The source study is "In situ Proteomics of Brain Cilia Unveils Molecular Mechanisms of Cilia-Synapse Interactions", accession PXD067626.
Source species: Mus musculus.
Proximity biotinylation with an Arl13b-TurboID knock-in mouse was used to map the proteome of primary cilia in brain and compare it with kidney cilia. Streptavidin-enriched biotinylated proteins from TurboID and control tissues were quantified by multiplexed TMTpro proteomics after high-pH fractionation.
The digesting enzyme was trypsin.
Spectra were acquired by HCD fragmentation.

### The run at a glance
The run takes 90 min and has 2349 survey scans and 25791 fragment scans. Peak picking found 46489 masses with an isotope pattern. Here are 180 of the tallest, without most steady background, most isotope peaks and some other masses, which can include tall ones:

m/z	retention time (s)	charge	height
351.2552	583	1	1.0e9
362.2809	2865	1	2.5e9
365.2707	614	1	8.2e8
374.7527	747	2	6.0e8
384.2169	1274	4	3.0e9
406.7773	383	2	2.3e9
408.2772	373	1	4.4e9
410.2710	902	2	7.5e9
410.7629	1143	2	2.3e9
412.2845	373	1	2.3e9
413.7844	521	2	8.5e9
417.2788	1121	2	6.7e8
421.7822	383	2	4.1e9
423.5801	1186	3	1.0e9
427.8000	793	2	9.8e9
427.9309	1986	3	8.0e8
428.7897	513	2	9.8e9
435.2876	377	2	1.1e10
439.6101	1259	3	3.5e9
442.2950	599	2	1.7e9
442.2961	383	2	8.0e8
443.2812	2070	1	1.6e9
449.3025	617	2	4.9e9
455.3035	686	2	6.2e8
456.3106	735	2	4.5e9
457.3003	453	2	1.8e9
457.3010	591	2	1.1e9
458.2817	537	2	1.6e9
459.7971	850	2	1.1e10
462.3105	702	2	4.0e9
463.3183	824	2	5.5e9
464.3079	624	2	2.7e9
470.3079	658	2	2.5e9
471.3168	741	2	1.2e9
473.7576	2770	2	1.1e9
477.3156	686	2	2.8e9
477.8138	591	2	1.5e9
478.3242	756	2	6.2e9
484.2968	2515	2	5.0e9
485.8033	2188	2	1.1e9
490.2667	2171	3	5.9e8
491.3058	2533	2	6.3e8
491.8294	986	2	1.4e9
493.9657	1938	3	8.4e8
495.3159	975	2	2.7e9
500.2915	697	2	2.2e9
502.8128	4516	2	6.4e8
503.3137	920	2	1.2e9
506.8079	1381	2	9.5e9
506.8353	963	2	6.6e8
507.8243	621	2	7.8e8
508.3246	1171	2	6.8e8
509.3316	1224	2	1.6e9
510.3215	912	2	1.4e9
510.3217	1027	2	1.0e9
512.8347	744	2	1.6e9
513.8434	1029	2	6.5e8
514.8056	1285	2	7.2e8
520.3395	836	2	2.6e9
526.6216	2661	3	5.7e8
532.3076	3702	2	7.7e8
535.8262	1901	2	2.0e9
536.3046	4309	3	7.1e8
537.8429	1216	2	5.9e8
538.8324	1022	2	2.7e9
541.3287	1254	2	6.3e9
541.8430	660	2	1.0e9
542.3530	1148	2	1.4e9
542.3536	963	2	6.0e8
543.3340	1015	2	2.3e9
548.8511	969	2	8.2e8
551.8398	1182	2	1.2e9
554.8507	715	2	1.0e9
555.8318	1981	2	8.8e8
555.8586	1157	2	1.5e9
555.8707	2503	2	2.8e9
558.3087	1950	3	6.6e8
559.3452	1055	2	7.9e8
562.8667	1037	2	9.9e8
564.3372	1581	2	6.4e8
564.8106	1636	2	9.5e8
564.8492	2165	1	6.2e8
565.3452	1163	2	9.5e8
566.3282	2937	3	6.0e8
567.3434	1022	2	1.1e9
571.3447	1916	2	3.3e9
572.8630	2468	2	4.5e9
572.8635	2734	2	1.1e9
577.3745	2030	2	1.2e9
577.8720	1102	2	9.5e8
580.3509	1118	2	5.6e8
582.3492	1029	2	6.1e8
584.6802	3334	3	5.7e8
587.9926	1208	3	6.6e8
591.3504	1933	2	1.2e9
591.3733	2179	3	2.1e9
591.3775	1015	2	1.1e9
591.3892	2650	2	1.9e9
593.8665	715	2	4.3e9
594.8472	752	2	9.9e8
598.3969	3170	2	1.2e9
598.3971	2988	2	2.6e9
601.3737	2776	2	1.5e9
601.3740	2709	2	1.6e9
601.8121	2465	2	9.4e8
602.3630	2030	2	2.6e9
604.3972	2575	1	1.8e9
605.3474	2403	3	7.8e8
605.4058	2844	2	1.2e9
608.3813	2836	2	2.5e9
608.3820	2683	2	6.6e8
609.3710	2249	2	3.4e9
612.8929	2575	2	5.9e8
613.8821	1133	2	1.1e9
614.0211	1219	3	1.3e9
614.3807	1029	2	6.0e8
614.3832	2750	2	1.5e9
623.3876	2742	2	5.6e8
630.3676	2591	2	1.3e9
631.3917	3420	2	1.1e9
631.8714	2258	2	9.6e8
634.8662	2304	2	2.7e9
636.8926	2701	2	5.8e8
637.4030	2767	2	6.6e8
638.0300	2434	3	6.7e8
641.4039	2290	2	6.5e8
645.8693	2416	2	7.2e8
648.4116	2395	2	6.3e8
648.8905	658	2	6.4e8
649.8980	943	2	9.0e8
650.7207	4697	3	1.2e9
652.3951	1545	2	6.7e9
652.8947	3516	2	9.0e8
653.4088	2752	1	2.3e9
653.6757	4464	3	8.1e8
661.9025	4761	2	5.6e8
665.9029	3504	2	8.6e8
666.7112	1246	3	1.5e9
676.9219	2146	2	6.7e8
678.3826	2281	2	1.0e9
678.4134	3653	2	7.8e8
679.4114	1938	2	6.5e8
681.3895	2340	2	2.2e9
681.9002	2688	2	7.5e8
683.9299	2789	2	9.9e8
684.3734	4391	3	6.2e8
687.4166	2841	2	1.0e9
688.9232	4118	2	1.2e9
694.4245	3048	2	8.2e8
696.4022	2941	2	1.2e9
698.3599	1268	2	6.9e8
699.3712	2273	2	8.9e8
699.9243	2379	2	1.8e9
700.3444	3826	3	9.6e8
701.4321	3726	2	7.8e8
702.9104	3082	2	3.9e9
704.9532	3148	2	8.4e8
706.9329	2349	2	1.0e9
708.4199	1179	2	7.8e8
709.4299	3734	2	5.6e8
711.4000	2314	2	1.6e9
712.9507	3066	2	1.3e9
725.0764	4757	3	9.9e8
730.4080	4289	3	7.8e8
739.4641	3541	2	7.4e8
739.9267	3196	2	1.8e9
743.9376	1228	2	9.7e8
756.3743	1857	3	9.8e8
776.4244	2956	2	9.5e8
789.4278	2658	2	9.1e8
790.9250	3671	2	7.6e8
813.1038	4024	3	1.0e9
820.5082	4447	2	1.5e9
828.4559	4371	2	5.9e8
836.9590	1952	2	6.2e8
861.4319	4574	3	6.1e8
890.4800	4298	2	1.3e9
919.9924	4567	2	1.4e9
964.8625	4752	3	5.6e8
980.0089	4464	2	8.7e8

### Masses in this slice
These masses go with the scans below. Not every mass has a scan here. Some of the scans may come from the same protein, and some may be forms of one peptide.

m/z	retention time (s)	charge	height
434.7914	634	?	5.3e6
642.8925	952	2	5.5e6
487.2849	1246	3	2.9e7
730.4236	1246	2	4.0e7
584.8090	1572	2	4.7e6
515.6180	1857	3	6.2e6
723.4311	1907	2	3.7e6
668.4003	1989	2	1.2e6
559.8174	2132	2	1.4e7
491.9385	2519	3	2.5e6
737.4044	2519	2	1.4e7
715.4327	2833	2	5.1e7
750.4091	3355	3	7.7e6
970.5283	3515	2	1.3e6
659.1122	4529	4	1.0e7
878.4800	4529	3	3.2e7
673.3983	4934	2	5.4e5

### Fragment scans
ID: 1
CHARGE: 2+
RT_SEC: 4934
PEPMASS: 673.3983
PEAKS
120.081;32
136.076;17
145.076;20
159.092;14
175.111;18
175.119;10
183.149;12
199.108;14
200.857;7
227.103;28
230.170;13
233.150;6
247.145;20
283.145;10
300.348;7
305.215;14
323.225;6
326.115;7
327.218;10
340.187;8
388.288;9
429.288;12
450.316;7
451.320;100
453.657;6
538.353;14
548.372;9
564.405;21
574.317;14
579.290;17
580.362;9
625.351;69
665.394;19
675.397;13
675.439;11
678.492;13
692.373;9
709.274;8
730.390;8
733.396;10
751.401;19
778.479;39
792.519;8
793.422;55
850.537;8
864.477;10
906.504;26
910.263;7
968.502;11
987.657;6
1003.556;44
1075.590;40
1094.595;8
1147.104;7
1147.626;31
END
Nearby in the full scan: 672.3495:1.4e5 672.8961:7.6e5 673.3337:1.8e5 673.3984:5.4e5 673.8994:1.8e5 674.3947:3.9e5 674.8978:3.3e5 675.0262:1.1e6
Assignments: -
Top candidate: not identified

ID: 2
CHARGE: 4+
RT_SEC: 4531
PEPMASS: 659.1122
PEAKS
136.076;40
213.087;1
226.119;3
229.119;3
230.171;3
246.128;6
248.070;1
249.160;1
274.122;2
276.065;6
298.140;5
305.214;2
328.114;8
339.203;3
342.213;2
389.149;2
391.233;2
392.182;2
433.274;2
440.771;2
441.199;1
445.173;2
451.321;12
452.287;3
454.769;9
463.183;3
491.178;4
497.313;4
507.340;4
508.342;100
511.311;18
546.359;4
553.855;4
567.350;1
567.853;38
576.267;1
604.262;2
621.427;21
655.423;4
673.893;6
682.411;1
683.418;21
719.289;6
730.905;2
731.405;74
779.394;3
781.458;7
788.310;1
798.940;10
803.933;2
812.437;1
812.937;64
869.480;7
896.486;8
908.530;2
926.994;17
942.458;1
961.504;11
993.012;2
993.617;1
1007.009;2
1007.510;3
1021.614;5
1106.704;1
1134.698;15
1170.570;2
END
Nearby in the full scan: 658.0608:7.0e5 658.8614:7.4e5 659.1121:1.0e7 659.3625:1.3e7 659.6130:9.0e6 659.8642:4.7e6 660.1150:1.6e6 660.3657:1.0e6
Assignments: 451.321 (y_1 +K(+304.21)), 508.342 (y_2 +G), 621.427 (y_3 +L), 781.458 (y_4 +C(+57.02)), 391.233 (y_4++), 896.486 (y_5 +D), 433.274 (b_1 +(+304.21)-Q), 546.359 (b_2 +L), 683.418 (b_3 +H), 342.213 (b_3++), 908.530 (b_5 +PQ), 454.769 (b_5++), 1021.614 (b_6 +L), 511.311 (b_6++), 1134.698 (b_7 +L), 567.853 (b_7++), 673.893 (b_9++ +PD), 731.405 (b_10++ +D), 812.937 (b_11++ +Y), 869.480 (b_12++ +L), 926.994 (b_13++ +D), 1007.009 (b_14++ +C(+57.02)), 803.933 (b_11-H2O++), 655.423 (a_3), 993.617 (a_6), 1106.704 (a_7), 213.087 (internal PD), 226.119 (internal PQ), 229.119 (internal LD), 246.128 (internal C(+57.02)L-CO), 248.070 (internal DC(+57.02)-CO), 274.122 (internal C(+57.02)L), 276.065 (internal DC(+57.02)), 328.114 (internal PDD), 339.203 (internal PQL), 389.149 (internal LDC(+57.02)), 392.182 (internal DYL), 441.199 (internal LPDD), 452.287 (internal PQLL), 491.178 (internal PDDY), 604.262 (internal PDDYL), 719.289 (internal PDDYLD), 136.076 (imm. Y), 305.214 (cleaved tag), 1007.510 (b_14++ 13C)
Top candidate: (+304.21)-QLHPQLLPDDYLDC(+57.02)LGK(+304.21) (prob. 99%)
Protein: Glypican-1 (Gpc1, Q9QZF2)

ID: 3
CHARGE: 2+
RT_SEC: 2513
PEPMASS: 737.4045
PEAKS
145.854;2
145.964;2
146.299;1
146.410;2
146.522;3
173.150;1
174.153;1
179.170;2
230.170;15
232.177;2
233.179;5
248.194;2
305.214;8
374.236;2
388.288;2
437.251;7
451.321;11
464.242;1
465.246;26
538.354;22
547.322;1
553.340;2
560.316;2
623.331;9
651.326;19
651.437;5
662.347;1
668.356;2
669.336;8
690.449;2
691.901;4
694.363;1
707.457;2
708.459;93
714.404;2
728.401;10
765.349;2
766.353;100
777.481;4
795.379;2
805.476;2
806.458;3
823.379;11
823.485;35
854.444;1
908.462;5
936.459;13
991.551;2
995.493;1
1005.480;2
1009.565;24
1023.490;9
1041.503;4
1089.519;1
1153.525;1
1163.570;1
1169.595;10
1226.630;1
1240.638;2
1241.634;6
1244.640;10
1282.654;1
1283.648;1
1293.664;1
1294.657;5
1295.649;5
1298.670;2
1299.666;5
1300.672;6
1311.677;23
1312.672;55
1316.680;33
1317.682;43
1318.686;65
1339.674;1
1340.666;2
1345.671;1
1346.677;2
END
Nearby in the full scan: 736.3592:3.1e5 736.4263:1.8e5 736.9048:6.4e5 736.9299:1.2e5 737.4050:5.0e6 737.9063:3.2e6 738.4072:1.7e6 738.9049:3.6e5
Assignments: 451.321 (y_1 +K(+304.21)), 538.354 (y_2 +S), 651.437 (y_3 +I), 708.459 (y_4 +G), 823.485 (y_5 +N(+0.98)), 1009.565 (y_6 +W), 465.246 (b_1 +(+304.21)-C(+57.02)), 651.326 (b_2 +W), 766.353 (b_3 +N(+0.98)), 823.379 (b_4 +G), 936.459 (b_5 +I), 1023.490 (b_6 +S), 690.449 (y_4-H2O), 805.476 (y_5-H2O), 806.458 (y_5-NH3), 991.551 (y_6-H2O), 1005.480 (b_6-H2O), 437.251 (a_1), 623.331 (a_2), 795.379 (a_4), 908.462 (a_5), 995.493 (a_6), 728.401 (precursor-H2O++), 305.214 (cleaved tag)
Top candidate: (+304.21)-C(+57.02)WN(+0.98)GISK(+304.21) (prob. 99%)
Protein: Glypican-1 (Gpc1, Q9QZF2)

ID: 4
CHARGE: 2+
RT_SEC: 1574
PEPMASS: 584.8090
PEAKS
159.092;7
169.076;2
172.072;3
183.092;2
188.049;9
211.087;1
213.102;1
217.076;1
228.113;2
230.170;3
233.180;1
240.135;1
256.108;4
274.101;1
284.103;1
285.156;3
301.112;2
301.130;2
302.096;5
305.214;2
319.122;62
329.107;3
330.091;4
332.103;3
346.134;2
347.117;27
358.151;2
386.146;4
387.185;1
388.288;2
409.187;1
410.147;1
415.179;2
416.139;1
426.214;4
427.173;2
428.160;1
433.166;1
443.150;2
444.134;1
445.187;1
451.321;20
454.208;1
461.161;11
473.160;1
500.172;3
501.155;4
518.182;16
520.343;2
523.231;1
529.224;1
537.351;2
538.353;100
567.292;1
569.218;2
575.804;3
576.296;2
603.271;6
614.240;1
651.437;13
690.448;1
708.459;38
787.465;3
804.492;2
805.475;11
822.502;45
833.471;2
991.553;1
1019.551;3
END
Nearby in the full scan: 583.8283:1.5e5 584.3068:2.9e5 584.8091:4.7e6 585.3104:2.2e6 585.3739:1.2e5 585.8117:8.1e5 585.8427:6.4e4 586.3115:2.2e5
Relative to scan 3, this peptide measures about 305.19 Da lighter. Recurring here: that scan's y_1, y_2, y_3 and y_4. Moved by the same mass: that scan's b_3 to 461.161, b_4 to 518.182.
Assignments: 451.321 (y_1 +K(+304.21)), 538.353 (y_2 +S), 651.437 (y_3 +I), 708.459 (y_4 +G), 822.502 (y_5 +N), 347.117 (b_2 +C(+57.02)W), 461.161 (b_3 +N), 518.182 (b_4 +G), 520.343 (y_2-H2O), 690.448 (y_4-H2O), 804.492 (y_5-H2O), 805.475 (y_5-NH3), 991.553 (y_6-NH3), 329.107 (b_2-H2O), 443.150 (b_3-H2O), 444.134 (b_3-NH3), 500.172 (b_4-H2O), 501.155 (b_4-NH3), 614.240 (b_5-NH3), 319.122 (a_2), 433.166 (a_3), 575.804 (precursor-H2O++), 576.296 (precursor-NH3++), 172.072 (internal NG), 285.156 (internal NGI), 301.130 (internal WN), 358.151 (internal WNG), 159.092 (imm. W), 305.214 (cleaved tag)
Top candidate: C(+57.02)WNGISK(+304.21) (prob. 99%)
Protein: Glypican-1 (Gpc1, Q9QZF2)

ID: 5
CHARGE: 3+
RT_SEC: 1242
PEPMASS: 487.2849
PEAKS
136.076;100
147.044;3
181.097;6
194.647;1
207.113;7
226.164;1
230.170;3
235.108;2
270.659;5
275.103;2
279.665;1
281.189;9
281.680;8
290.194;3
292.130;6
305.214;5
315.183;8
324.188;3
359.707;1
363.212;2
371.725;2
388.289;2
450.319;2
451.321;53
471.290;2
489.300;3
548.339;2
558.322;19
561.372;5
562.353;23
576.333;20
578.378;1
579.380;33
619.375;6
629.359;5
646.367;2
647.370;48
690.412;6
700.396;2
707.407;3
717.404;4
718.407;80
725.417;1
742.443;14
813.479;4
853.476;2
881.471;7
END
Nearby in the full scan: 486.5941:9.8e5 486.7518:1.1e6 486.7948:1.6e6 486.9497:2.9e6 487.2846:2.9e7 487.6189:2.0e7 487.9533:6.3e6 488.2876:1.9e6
Assignments: 451.321 (y_1 +K(+304.21)), 226.164 (y_1++), 579.380 (y_2 +Q), 290.194 (y_2++), 742.443 (y_3 +Y), 371.725 (y_3++), 813.479 (y_4 +A), 489.300 (b_2 +(+304.21)-PS), 576.333 (b_3 +S), 647.370 (b_4 +A), 718.407 (b_5 +A), 881.471 (b_6 +Y), 561.372 (y_2-H2O), 562.353 (y_2-NH3), 281.680 (y_2-NH3++), 725.417 (y_3-NH3), 363.212 (y_3-NH3++), 471.290 (b_2-H2O), 558.322 (b_3-H2O), 629.359 (b_4-H2O), 700.396 (b_5-H2O), 548.339 (a_3), 619.375 (a_4), 690.412 (a_5), 853.476 (a_6), 207.113 (internal AY-CO), 235.108 (internal AY), 292.130 (internal YQ), 136.076 (imm. Y), 305.214 (cleaved tag)
Top candidate: (+304.21)-PSSAAYQK(+304.21) (prob. 99%)
Protein: Syndecan-2 (Sdc2, P43407)

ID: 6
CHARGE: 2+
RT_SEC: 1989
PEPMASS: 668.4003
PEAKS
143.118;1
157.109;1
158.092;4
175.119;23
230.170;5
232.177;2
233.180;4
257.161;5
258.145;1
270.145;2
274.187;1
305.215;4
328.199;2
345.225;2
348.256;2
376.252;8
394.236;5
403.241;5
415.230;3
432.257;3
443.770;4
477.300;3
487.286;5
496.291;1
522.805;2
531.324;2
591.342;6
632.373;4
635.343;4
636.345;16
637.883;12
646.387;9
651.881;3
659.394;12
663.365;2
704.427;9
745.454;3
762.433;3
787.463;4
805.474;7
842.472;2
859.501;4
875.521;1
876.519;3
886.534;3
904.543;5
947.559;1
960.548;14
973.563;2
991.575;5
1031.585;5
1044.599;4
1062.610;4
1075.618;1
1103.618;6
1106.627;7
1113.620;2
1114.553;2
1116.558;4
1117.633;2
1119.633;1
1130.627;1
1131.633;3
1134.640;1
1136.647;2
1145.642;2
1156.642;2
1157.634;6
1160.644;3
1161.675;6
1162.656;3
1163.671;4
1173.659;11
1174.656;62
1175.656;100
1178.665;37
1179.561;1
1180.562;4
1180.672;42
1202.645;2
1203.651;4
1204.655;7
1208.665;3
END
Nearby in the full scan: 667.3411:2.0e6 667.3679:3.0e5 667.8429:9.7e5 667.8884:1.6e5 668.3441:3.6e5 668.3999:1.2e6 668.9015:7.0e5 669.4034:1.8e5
Assignments: 175.119 (y_1 +R), 274.187 (y_2 +V), 345.225 (y_3 +A), 432.257 (y_4 +S), 531.324 (y_5 +V), 632.373 (y_6 +T), 745.454 (y_7 +L), 859.501 (y_8 +N), 960.548 (y_9 +T), 376.252 (b_1 +(+304.21)-A), 477.300 (b_2 +T), 591.342 (b_3 +N), 704.427 (b_4 +L), 805.474 (b_5 +T), 904.543 (b_6 +V), 991.575 (b_7 +S), 1062.610 (b_8 +A), 1161.675 (b_9 +V), 157.109 (y_1-H2O), 158.092 (y_1-NH3), 257.161 (y_2-NH3), 328.199 (y_3-NH3), 415.230 (y_4-NH3), 842.472 (y_8-NH3), 787.463 (b_5-H2O), 886.534 (b_6-H2O), 973.563 (b_7-H2O), 1044.599 (b_8-H2O), 348.256 (a_1), 659.394 (precursor-H2O++), 258.145 (internal VSA), 305.215 (cleaved tag)
Top candidate: (+304.21)-ATNLTVSAVR (prob. 99%)
Protein: Carnitine O-palmitoyltransferase 2, mitochondrial (Cpt2, P52825)

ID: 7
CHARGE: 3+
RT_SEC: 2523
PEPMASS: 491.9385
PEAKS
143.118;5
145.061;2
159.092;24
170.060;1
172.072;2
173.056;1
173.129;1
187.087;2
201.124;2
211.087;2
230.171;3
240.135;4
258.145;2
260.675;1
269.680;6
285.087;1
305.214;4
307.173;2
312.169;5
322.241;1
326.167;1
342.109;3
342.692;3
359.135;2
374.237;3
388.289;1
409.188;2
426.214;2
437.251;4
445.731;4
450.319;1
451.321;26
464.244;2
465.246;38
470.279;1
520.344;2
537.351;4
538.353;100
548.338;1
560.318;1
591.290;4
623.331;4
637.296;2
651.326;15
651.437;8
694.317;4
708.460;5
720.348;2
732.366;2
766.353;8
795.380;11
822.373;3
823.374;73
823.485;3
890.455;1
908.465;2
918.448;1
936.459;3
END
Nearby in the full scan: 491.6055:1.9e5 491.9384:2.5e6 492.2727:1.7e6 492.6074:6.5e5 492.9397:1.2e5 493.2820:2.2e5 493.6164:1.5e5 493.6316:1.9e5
Same neutral mass as scan 3, in a different charge state and at about the same time. The peaks in common include that scan's b_3, b_4, b_5, y_1, y_2, y_3, y_4 and y_5.
Assignments: 451.321 (y_1 +K(+304.21)), 538.353 (y_2 +S), 269.680 (y_2++), 651.437 (y_3 +I), 708.460 (y_4 +G), 823.485 (y_5 +N(+0.98)), 465.246 (b_1 +(+304.21)-C(+57.02)), 651.326 (b_2 +W), 766.353 (b_3 +N(+0.98)), 823.374 (b_4 +G), 936.459 (b_5 +I), 520.344 (y_2-H2O), 260.675 (y_2-H2O++), 918.448 (b_5-H2O), 437.251 (a_1), 623.331 (a_2), 795.380 (a_4), 908.465 (a_5), 145.061 (internal N(+0.98)G-CO), 173.056 (internal N(+0.98)G), 173.129 (internal IS-CO), 201.124 (internal IS), 240.135 (internal GIS-H2O), 258.145 (internal GIS), 359.135 (internal WN(+0.98)G), 159.092 (imm. W), 305.214 (cleaved tag)
Top candidate: (+304.21)-C(+57.02)WN(+0.98)GISK(+304.21) (prob. 99%)
Protein: Glypican-1 (Gpc1, Q9QZF2)

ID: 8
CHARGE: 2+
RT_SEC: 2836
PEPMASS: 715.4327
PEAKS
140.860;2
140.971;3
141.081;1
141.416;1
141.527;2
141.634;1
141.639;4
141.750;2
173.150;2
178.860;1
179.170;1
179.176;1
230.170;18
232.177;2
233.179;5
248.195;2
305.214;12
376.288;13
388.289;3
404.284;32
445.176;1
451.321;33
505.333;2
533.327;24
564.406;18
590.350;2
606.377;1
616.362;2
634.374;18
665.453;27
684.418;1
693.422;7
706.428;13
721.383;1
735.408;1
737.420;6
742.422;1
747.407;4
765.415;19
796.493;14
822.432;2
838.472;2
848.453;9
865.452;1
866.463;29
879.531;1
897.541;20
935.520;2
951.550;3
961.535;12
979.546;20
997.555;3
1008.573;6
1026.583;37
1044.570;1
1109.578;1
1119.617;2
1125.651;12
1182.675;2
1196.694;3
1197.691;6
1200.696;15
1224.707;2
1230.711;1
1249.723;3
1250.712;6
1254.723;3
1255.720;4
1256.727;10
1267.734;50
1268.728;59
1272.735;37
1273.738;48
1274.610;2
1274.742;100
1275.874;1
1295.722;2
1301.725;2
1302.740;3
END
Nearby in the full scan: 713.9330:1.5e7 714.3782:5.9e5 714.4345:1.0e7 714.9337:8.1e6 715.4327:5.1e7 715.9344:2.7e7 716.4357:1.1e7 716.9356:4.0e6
Assignments: 451.321 (y_1 +K(+304.21)), 564.406 (y_2 +L), 665.453 (y_3 +T), 796.493 (y_4 +M), 897.541 (y_5 +T), 1026.583 (y_6 +E), 404.284 (b_1 +(+304.21)-V), 533.327 (b_2 +E), 634.374 (b_3 +T), 765.415 (b_4 +M), 866.463 (b_5 +T), 979.546 (b_6 +L), 879.531 (y_5-H2O), 1008.573 (y_6-H2O), 616.362 (b_3-H2O), 747.407 (b_4-H2O), 848.453 (b_5-H2O), 961.535 (b_6-H2O), 376.288 (a_1), 505.333 (a_2), 606.377 (a_3), 737.420 (a_4), 838.472 (a_5), 951.550 (a_6), 706.428 (precursor-H2O++), 305.214 (cleaved tag)
Top candidate: (+304.21)-VETMTLK(+304.21) (prob. 99%)
Protein: Syndecan-2 (Sdc2, P43407)

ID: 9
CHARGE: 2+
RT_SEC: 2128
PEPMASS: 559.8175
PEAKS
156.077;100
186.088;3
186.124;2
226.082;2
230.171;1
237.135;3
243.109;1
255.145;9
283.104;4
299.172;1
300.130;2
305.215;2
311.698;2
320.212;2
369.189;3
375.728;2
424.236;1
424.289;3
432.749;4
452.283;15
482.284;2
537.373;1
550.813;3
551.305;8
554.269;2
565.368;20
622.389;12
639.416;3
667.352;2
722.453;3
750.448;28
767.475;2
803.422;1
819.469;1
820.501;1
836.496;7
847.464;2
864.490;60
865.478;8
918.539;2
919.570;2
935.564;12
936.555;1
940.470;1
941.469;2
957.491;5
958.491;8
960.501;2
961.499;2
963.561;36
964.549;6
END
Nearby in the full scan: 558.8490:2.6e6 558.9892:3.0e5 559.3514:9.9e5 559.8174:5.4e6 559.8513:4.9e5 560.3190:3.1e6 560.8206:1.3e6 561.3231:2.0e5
Assignments: 156.077 (y_1 +H), 255.145 (y_2 +V), 369.189 (y_3 +N), 554.269 (y_5 +GQ), 667.352 (y_6 +L), 452.283 (b_1 +(+304.21)-F), 565.368 (b_2 +L), 622.389 (b_3 +G), 750.448 (b_4 +Q), 864.490 (b_5 +N), 963.561 (b_6 +V), 237.135 (y_2-H2O), 847.464 (b_5-NH3), 424.289 (a_1), 537.373 (a_2), 722.453 (a_4), 836.496 (a_5), 935.564 (a_6), 550.813 (precursor-H2O++), 551.305 (precursor-NH3++), 186.088 (internal GQ), 243.109 (internal QN), 299.172 (internal LGQ), 300.130 (internal GQN), 305.215 (cleaved tag)
Top candidate: (+304.21)-FLGQNVH (prob. 99%)
Protein: Inositol polyphosphate-4-phosphatase type I A (Inpp4a, Q9EPW0)

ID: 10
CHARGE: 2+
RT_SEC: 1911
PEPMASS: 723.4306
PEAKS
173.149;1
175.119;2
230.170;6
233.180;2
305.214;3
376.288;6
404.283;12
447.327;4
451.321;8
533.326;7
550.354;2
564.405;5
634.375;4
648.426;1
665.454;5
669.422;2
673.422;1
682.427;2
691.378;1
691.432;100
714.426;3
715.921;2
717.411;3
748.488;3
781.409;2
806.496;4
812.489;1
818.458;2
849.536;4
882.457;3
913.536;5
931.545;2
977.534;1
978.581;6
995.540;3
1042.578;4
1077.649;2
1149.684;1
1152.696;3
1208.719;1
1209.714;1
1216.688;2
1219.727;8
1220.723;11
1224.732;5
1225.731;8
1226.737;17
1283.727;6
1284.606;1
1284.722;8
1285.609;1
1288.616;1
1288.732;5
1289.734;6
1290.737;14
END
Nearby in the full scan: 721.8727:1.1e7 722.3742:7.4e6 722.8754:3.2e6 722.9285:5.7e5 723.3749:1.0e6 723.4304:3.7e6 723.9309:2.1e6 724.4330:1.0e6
Relative to scan 8, the neutral mass is about 16.00 Da heavier. Recurring here: scan 8's b_1, b_2, b_3, y_1, y_2 and y_3. Shifted by that mass: scan 8's b_4 to 781.409, b_5 to 882.457, b_6 to 995.540, y_4 to 812.489, y_5 to 913.536.
Assignments: 451.321 (y_1 +K(+304.21)), 564.405 (y_2 +L), 665.454 (y_3 +T), 812.489 (y_4 +M(+15.99)), 913.536 (y_5 +T), 1042.578 (y_6 +E), 404.283 (b_1 +(+304.21)-V), 533.326 (b_2 +E), 634.375 (b_3 +T), 781.409 (b_4 +M(+15.99)), 882.457 (b_5 +T), 995.540 (b_6 +L), 648.426 (y_3-NH3), 748.488 (y_4-CH4SO), 849.536 (y_5-CH4SO), 978.581 (y_6-CH4SO), 717.411 (b_4-CH4SO), 818.458 (b_5-CH4SO), 931.545 (b_6-CH4SO), 977.534 (b_6-H2O), 376.288 (a_1), 691.432 (precursor-CH4SO++), 714.426 (precursor-H2O++), 305.214 (cleaved tag)
Top candidate: (+304.21)-VETM(+15.99)TLK(+304.21) (prob. 99%)
Protein: Syndecan-2 (Sdc2, P43407)

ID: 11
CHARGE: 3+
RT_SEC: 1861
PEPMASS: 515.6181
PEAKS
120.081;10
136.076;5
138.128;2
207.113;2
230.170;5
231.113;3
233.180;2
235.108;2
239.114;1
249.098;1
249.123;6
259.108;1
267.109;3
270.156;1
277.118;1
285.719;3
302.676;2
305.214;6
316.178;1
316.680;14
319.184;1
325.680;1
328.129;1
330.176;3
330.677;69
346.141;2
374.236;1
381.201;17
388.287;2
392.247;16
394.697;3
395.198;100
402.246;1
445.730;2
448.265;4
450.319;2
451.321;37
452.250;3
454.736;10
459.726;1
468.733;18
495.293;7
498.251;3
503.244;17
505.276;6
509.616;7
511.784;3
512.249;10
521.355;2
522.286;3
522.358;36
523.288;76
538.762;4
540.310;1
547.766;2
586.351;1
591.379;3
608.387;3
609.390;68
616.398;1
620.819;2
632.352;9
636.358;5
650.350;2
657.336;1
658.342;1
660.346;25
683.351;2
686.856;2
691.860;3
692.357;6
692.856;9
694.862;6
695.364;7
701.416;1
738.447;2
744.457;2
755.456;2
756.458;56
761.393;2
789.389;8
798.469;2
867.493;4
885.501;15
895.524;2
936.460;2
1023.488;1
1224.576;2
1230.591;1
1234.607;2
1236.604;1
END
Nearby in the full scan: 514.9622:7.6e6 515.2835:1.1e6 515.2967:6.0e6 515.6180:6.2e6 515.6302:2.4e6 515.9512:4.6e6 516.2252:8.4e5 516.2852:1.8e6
Assignments: 451.321 (y_1 +K(+304.21)), 522.358 (y_2 +A), 609.390 (y_3 +S), 756.458 (y_4 +F), 885.501 (y_5 +E), 511.784 (y_6++ +H), 392.247 (b_1 +(+304.21)-S), 523.288 (b_2 +M), 660.346 (b_3 +H), 330.677 (b_3++), 789.389 (b_4 +E), 395.198 (b_4++), 936.460 (b_5 +F), 468.733 (b_5++), 1023.488 (b_6 +S), 512.249 (b_6++), 547.766 (b_7++ +A), 591.379 (y_3-H2O), 738.447 (y_4-H2O), 867.493 (y_5-H2O), 505.276 (b_2-H2O), 459.726 (b_5-H2O++), 503.244 (b_6-H2O++), 538.762 (b_7-H2O++), 495.293 (a_2), 632.352 (a_3), 761.393 (a_4), 509.616 (precursor-H2O+++), 207.113 (internal FS-CO), 235.108 (internal FS), 239.114 (internal HE-CO), 249.098 (internal HE-H2O), 249.123 (internal EF-CO), 259.108 (internal EF-H2O), 267.109 (internal HE), 277.118 (internal EF), 120.081 (imm. F), 305.214 (cleaved tag)
Top candidate: (+304.21)-SMHEFSAK(+304.21) (prob. 99%)
Protein: Phospholipid hydroperoxide glutathione peroxidase GPX4 (Gpx4, O70325)

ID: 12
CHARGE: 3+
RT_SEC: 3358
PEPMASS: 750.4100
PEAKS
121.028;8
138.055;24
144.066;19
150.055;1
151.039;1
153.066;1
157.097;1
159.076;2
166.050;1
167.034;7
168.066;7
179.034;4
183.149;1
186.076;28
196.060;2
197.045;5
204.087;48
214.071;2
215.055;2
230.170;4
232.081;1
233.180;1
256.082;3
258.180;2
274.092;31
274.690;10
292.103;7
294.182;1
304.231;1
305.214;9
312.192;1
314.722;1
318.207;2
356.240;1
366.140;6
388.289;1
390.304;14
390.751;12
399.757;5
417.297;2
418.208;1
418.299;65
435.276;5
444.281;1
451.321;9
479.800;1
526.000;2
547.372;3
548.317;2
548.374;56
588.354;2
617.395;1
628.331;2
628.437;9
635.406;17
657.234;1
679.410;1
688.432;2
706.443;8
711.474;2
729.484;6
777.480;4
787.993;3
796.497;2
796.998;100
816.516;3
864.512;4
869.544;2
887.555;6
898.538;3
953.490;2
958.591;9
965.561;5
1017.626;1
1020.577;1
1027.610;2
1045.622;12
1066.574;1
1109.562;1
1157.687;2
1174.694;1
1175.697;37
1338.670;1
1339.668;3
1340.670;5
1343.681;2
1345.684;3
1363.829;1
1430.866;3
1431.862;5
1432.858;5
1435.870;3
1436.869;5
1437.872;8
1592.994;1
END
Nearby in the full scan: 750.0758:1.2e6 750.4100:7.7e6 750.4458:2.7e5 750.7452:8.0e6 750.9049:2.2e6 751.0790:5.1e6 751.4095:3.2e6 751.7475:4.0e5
Assignments: 451.321 (y_1 +K(+304.21)), 548.374 (y_2 +P), 274.690 (y_2++), 635.406 (y_3 +S), 318.207 (y_3++), 706.443 (y_4 +A), 777.480 (y_5 +A), 864.512 (y_6 +S), 965.561 (y_7 +T), 1175.697 (y_9 +PL), 588.354 (y_9++), 418.299 (b_1 +(+304.21)-I), 628.437 (b_3 +PL), 729.484 (b_4 +T), 816.516 (b_5 +S), 887.555 (b_6 +A), 958.591 (b_7 +A), 1045.622 (b_8 +S), 617.395 (y_3-H2O), 688.432 (y_4-H2O), 1157.687 (y_9-H2O), 711.474 (b_4-H2O), 869.544 (b_6-H2O), 1027.610 (b_8-H2O), 390.304 (a_1), 1017.626 (a_8), 138.055 (ox HexNAc fragment), 144.066 (ox HexNAc fragment), 168.066 (ox HexNAc-2H2O), 186.076 (ox HexNAc-H2O), 204.087 (ox HexNAc), 274.092 (ox NeuAc-H2O), 292.103 (ox NeuAc), 366.140 (ox HexHexNAc), 657.234 (ox HexHexNAcNeuAc), 796.998 (Y0++), 898.538 (Y1++), 1592.994 (Y0), 159.076 (internal SA), 294.182 (internal PLT-H2O), 312.192 (internal PLT), 305.214 (cleaved tag)
Top candidate: (+304.21)-IPLTSAASPK(+304.21) and O-linked sugar of composition HexNAc1Hex1NeuAc1 (+656.228 Da), position not fixed by the fragments (prob. 90%)
Protein: Syndecan-2 (Sdc2, P43407)

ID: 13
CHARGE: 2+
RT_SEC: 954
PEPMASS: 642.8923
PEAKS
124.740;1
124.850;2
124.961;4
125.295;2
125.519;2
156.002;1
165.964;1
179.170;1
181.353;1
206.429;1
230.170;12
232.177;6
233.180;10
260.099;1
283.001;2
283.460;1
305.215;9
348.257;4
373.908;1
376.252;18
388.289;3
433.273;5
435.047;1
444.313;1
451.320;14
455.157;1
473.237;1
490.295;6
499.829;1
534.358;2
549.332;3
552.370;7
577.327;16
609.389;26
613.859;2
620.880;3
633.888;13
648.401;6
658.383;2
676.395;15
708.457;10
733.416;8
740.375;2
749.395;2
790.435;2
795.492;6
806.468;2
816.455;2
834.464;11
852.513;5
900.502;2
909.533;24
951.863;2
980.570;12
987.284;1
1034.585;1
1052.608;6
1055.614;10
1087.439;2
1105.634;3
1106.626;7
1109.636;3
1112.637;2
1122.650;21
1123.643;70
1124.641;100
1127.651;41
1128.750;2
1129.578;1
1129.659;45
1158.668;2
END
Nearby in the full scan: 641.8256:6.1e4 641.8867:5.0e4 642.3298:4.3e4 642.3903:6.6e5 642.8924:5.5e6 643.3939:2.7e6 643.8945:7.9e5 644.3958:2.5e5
Assignments: 451.320 (y_1 +K(+304.21)), 552.370 (y_2 +T), 609.389 (y_3 +G), 708.457 (y_4 +V), 795.492 (y_5 +S), 852.513 (y_6 +G), 909.533 (y_7 +G), 376.252 (b_1 +(+304.21)-A), 433.273 (b_2 +G), 490.295 (b_3 +G), 577.327 (b_4 +S), 676.395 (b_5 +V), 733.416 (b_6 +G), 834.464 (b_7 +T), 534.358 (y_2-H2O), 658.383 (b_5-H2O), 816.455 (b_7-H2O), 348.257 (a_1), 549.332 (a_4), 648.401 (a_5), 806.468 (a_7), 633.888 (precursor-H2O++), 305.215 (cleaved tag)
Top candidate: (+304.21)-AGGSVGTK(+304.21) (prob. 99%)
Protein: Probable G-protein coupled receptor 162 (Gpr162, Q3UN16)

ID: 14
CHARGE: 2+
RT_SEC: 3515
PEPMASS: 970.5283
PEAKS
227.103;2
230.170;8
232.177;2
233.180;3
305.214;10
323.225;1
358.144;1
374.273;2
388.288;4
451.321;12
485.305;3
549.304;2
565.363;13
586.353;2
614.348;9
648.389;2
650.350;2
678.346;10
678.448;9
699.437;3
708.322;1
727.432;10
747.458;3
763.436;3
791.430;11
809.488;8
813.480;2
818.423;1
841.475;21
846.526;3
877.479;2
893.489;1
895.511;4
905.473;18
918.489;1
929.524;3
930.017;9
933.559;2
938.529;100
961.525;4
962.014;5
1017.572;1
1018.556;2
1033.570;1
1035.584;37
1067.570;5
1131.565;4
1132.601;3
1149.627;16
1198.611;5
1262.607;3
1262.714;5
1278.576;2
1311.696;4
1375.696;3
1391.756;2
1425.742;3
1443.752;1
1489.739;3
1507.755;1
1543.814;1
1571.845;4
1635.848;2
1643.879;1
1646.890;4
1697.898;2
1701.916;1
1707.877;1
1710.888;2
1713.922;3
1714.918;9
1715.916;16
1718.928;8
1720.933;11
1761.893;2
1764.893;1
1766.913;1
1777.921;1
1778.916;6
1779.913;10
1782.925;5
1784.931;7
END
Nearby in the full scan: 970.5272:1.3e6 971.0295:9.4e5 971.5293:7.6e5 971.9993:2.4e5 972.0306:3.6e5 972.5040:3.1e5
Assignments: 451.321 (y_1 +K(+304.21)), 565.363 (y_2 +N), 678.448 (y_3 +L), 809.488 (y_4 +M), 938.529 (y_5 +E), 1035.584 (y_6 +P), 1149.627 (y_7 +N), 1262.714 (y_8 +I), 1391.756 (y_9 +E), 549.304 (b_2 +(+304.21)-PM(+15.99)), 678.346 (b_3 +E), 791.430 (b_4 +I), 905.473 (b_5 +N), 1131.565 (b_7 +PE), 1262.607 (b_8 +M), 1375.696 (b_9 +L), 1489.739 (b_10 +N), 1017.572 (y_6-H2O), 1018.556 (y_6-NH3), 1132.601 (y_7-NH3), 485.305 (b_2-CH4SO), 614.348 (b_3-CH4SO), 727.432 (b_4-CH4SO), 841.475 (b_5-CH4SO), 1067.570 (b_7-CH4SO), 1198.611 (b_8-CH4SO), 1311.696 (b_9-CH4SO), 1425.742 (b_10-CH4SO), 374.273 (a_1), 650.350 (a_3), 763.436 (a_4), 877.479 (a_5), 961.525 (precursor-H2O++), 962.014 (precursor-NH3++), 227.103 (internal PE), 358.144 (internal PEM), 305.214 (cleaved tag)
Top candidate: (+304.21)-PM(+15.99)EINPEMLNK(+304.21) (prob. 95%)
Protein: Ubiquitin carboxyl-terminal hydrolase isozyme L1 (Uchl1, Q9R0P9)

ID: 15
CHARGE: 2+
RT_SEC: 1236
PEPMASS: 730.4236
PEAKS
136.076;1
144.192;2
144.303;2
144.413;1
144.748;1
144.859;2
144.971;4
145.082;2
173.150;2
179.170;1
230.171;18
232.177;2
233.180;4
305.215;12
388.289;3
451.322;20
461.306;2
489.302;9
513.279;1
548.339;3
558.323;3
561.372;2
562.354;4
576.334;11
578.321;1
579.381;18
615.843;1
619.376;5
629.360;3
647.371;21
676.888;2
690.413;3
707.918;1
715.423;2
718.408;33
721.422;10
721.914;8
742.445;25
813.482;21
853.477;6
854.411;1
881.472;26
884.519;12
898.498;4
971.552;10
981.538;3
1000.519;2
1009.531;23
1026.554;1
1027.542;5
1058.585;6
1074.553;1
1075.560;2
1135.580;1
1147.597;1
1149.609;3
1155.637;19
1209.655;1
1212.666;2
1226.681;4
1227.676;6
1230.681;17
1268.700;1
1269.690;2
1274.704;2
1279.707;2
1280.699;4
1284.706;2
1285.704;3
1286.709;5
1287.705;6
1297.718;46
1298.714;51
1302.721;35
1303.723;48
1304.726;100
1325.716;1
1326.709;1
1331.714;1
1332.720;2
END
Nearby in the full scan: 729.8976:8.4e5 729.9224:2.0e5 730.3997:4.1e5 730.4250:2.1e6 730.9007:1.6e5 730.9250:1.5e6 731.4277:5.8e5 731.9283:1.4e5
The same neutral mass as scan 5, in a different charge state and at about the same time. The peaks in common include that scan's b_3, b_4, b_5, b_6, y_1, y_2, y_3 and y_4.
Assignments: 451.322 (y_1 +K(+304.21)), 579.381 (y_2 +Q), 742.445 (y_3 +Y), 813.482 (y_4 +A), 884.519 (y_5 +A), 971.552 (y_6 +S), 1058.585 (y_7 +S), 489.302 (b_2 +(+304.21)-PS), 576.334 (b_3 +S), 647.371 (b_4 +A), 718.408 (b_5 +A), 881.472 (b_6 +Y), 1009.531 (b_7 +Q), 561.372 (y_2-H2O), 562.354 (y_2-NH3), 558.323 (b_3-H2O), 629.360 (b_4-H2O), 461.306 (a_2), 548.339 (a_3), 619.376 (a_4), 690.413 (a_5), 853.477 (a_6), 981.538 (a_7), 721.422 (precursor-H2O++), 721.914 (precursor-NH3++), 136.076 (imm. Y), 305.215 (cleaved tag)
Top candidate: (+304.21)-PSSAAYQK(+304.21) (prob. 99%)
Protein: Syndecan-2 (Sdc2, P43407)

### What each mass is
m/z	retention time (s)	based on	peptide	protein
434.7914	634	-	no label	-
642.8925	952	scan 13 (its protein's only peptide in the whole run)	(+304.21)-AGGSVGTK(+304.21)	Gpr162 (rests on one peptide)
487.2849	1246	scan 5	(+304.21)-PSSAAYQK(+304.21)	Sdc2
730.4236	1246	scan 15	(+304.21)-PSSAAYQK(+304.21)	Sdc2
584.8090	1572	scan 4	C(+57.02)WNGISK(+304.21)	Gpc1
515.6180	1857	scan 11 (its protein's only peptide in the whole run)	(+304.21)-SMHEFSAK(+304.21)	Gpx4 (rests on one peptide)
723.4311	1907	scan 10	(+304.21)-VETM(+15.99)TLK(+304.21)	Sdc2
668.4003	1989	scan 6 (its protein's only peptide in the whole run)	(+304.21)-ATNLTVSAVR	Cpt2 (rests on one peptide)
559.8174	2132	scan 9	(+304.21)-FLGQNVH	Inpp4a
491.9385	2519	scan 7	(+304.21)-C(+57.02)WN(+0.98)GISK(+304.21)	Gpc1
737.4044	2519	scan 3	(+304.21)-C(+57.02)WN(+0.98)GISK(+304.21)	Gpc1
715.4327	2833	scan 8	(+304.21)-VETMTLK(+304.21)	Sdc2
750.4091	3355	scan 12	(+304.21)-IPLTSAASPK(+304.21) with O-linked sugar of composition HexNAc1Hex1NeuAc1 (+656.228 Da) (unlocalised)	Sdc2
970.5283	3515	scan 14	(+304.21)-PM(+15.99)EINPEMLNK(+304.21)	Uchl1
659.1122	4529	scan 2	(+304.21)-QLHPQLLPDDYLDC(+57.02)LGK(+304.21)	Gpc1
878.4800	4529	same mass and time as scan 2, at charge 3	(+304.21)-QLHPQLLPDDYLDC(+57.02)LGK(+304.21)	Gpc1
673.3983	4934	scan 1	no label	-

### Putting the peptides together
- Scans 2, 3, 4 and 7: 2 peptides of Glypican-1 (Gpc1, Q9QZF2). These scans cover residues 177-193 and 414-420 of its 557 residues.
- Scans 5, 8, 10, 12 and 15: 3 peptides of Syndecan-2 (Sdc2, P43407). These scans cover residues 77-93 and 187-194 of its 202 residues.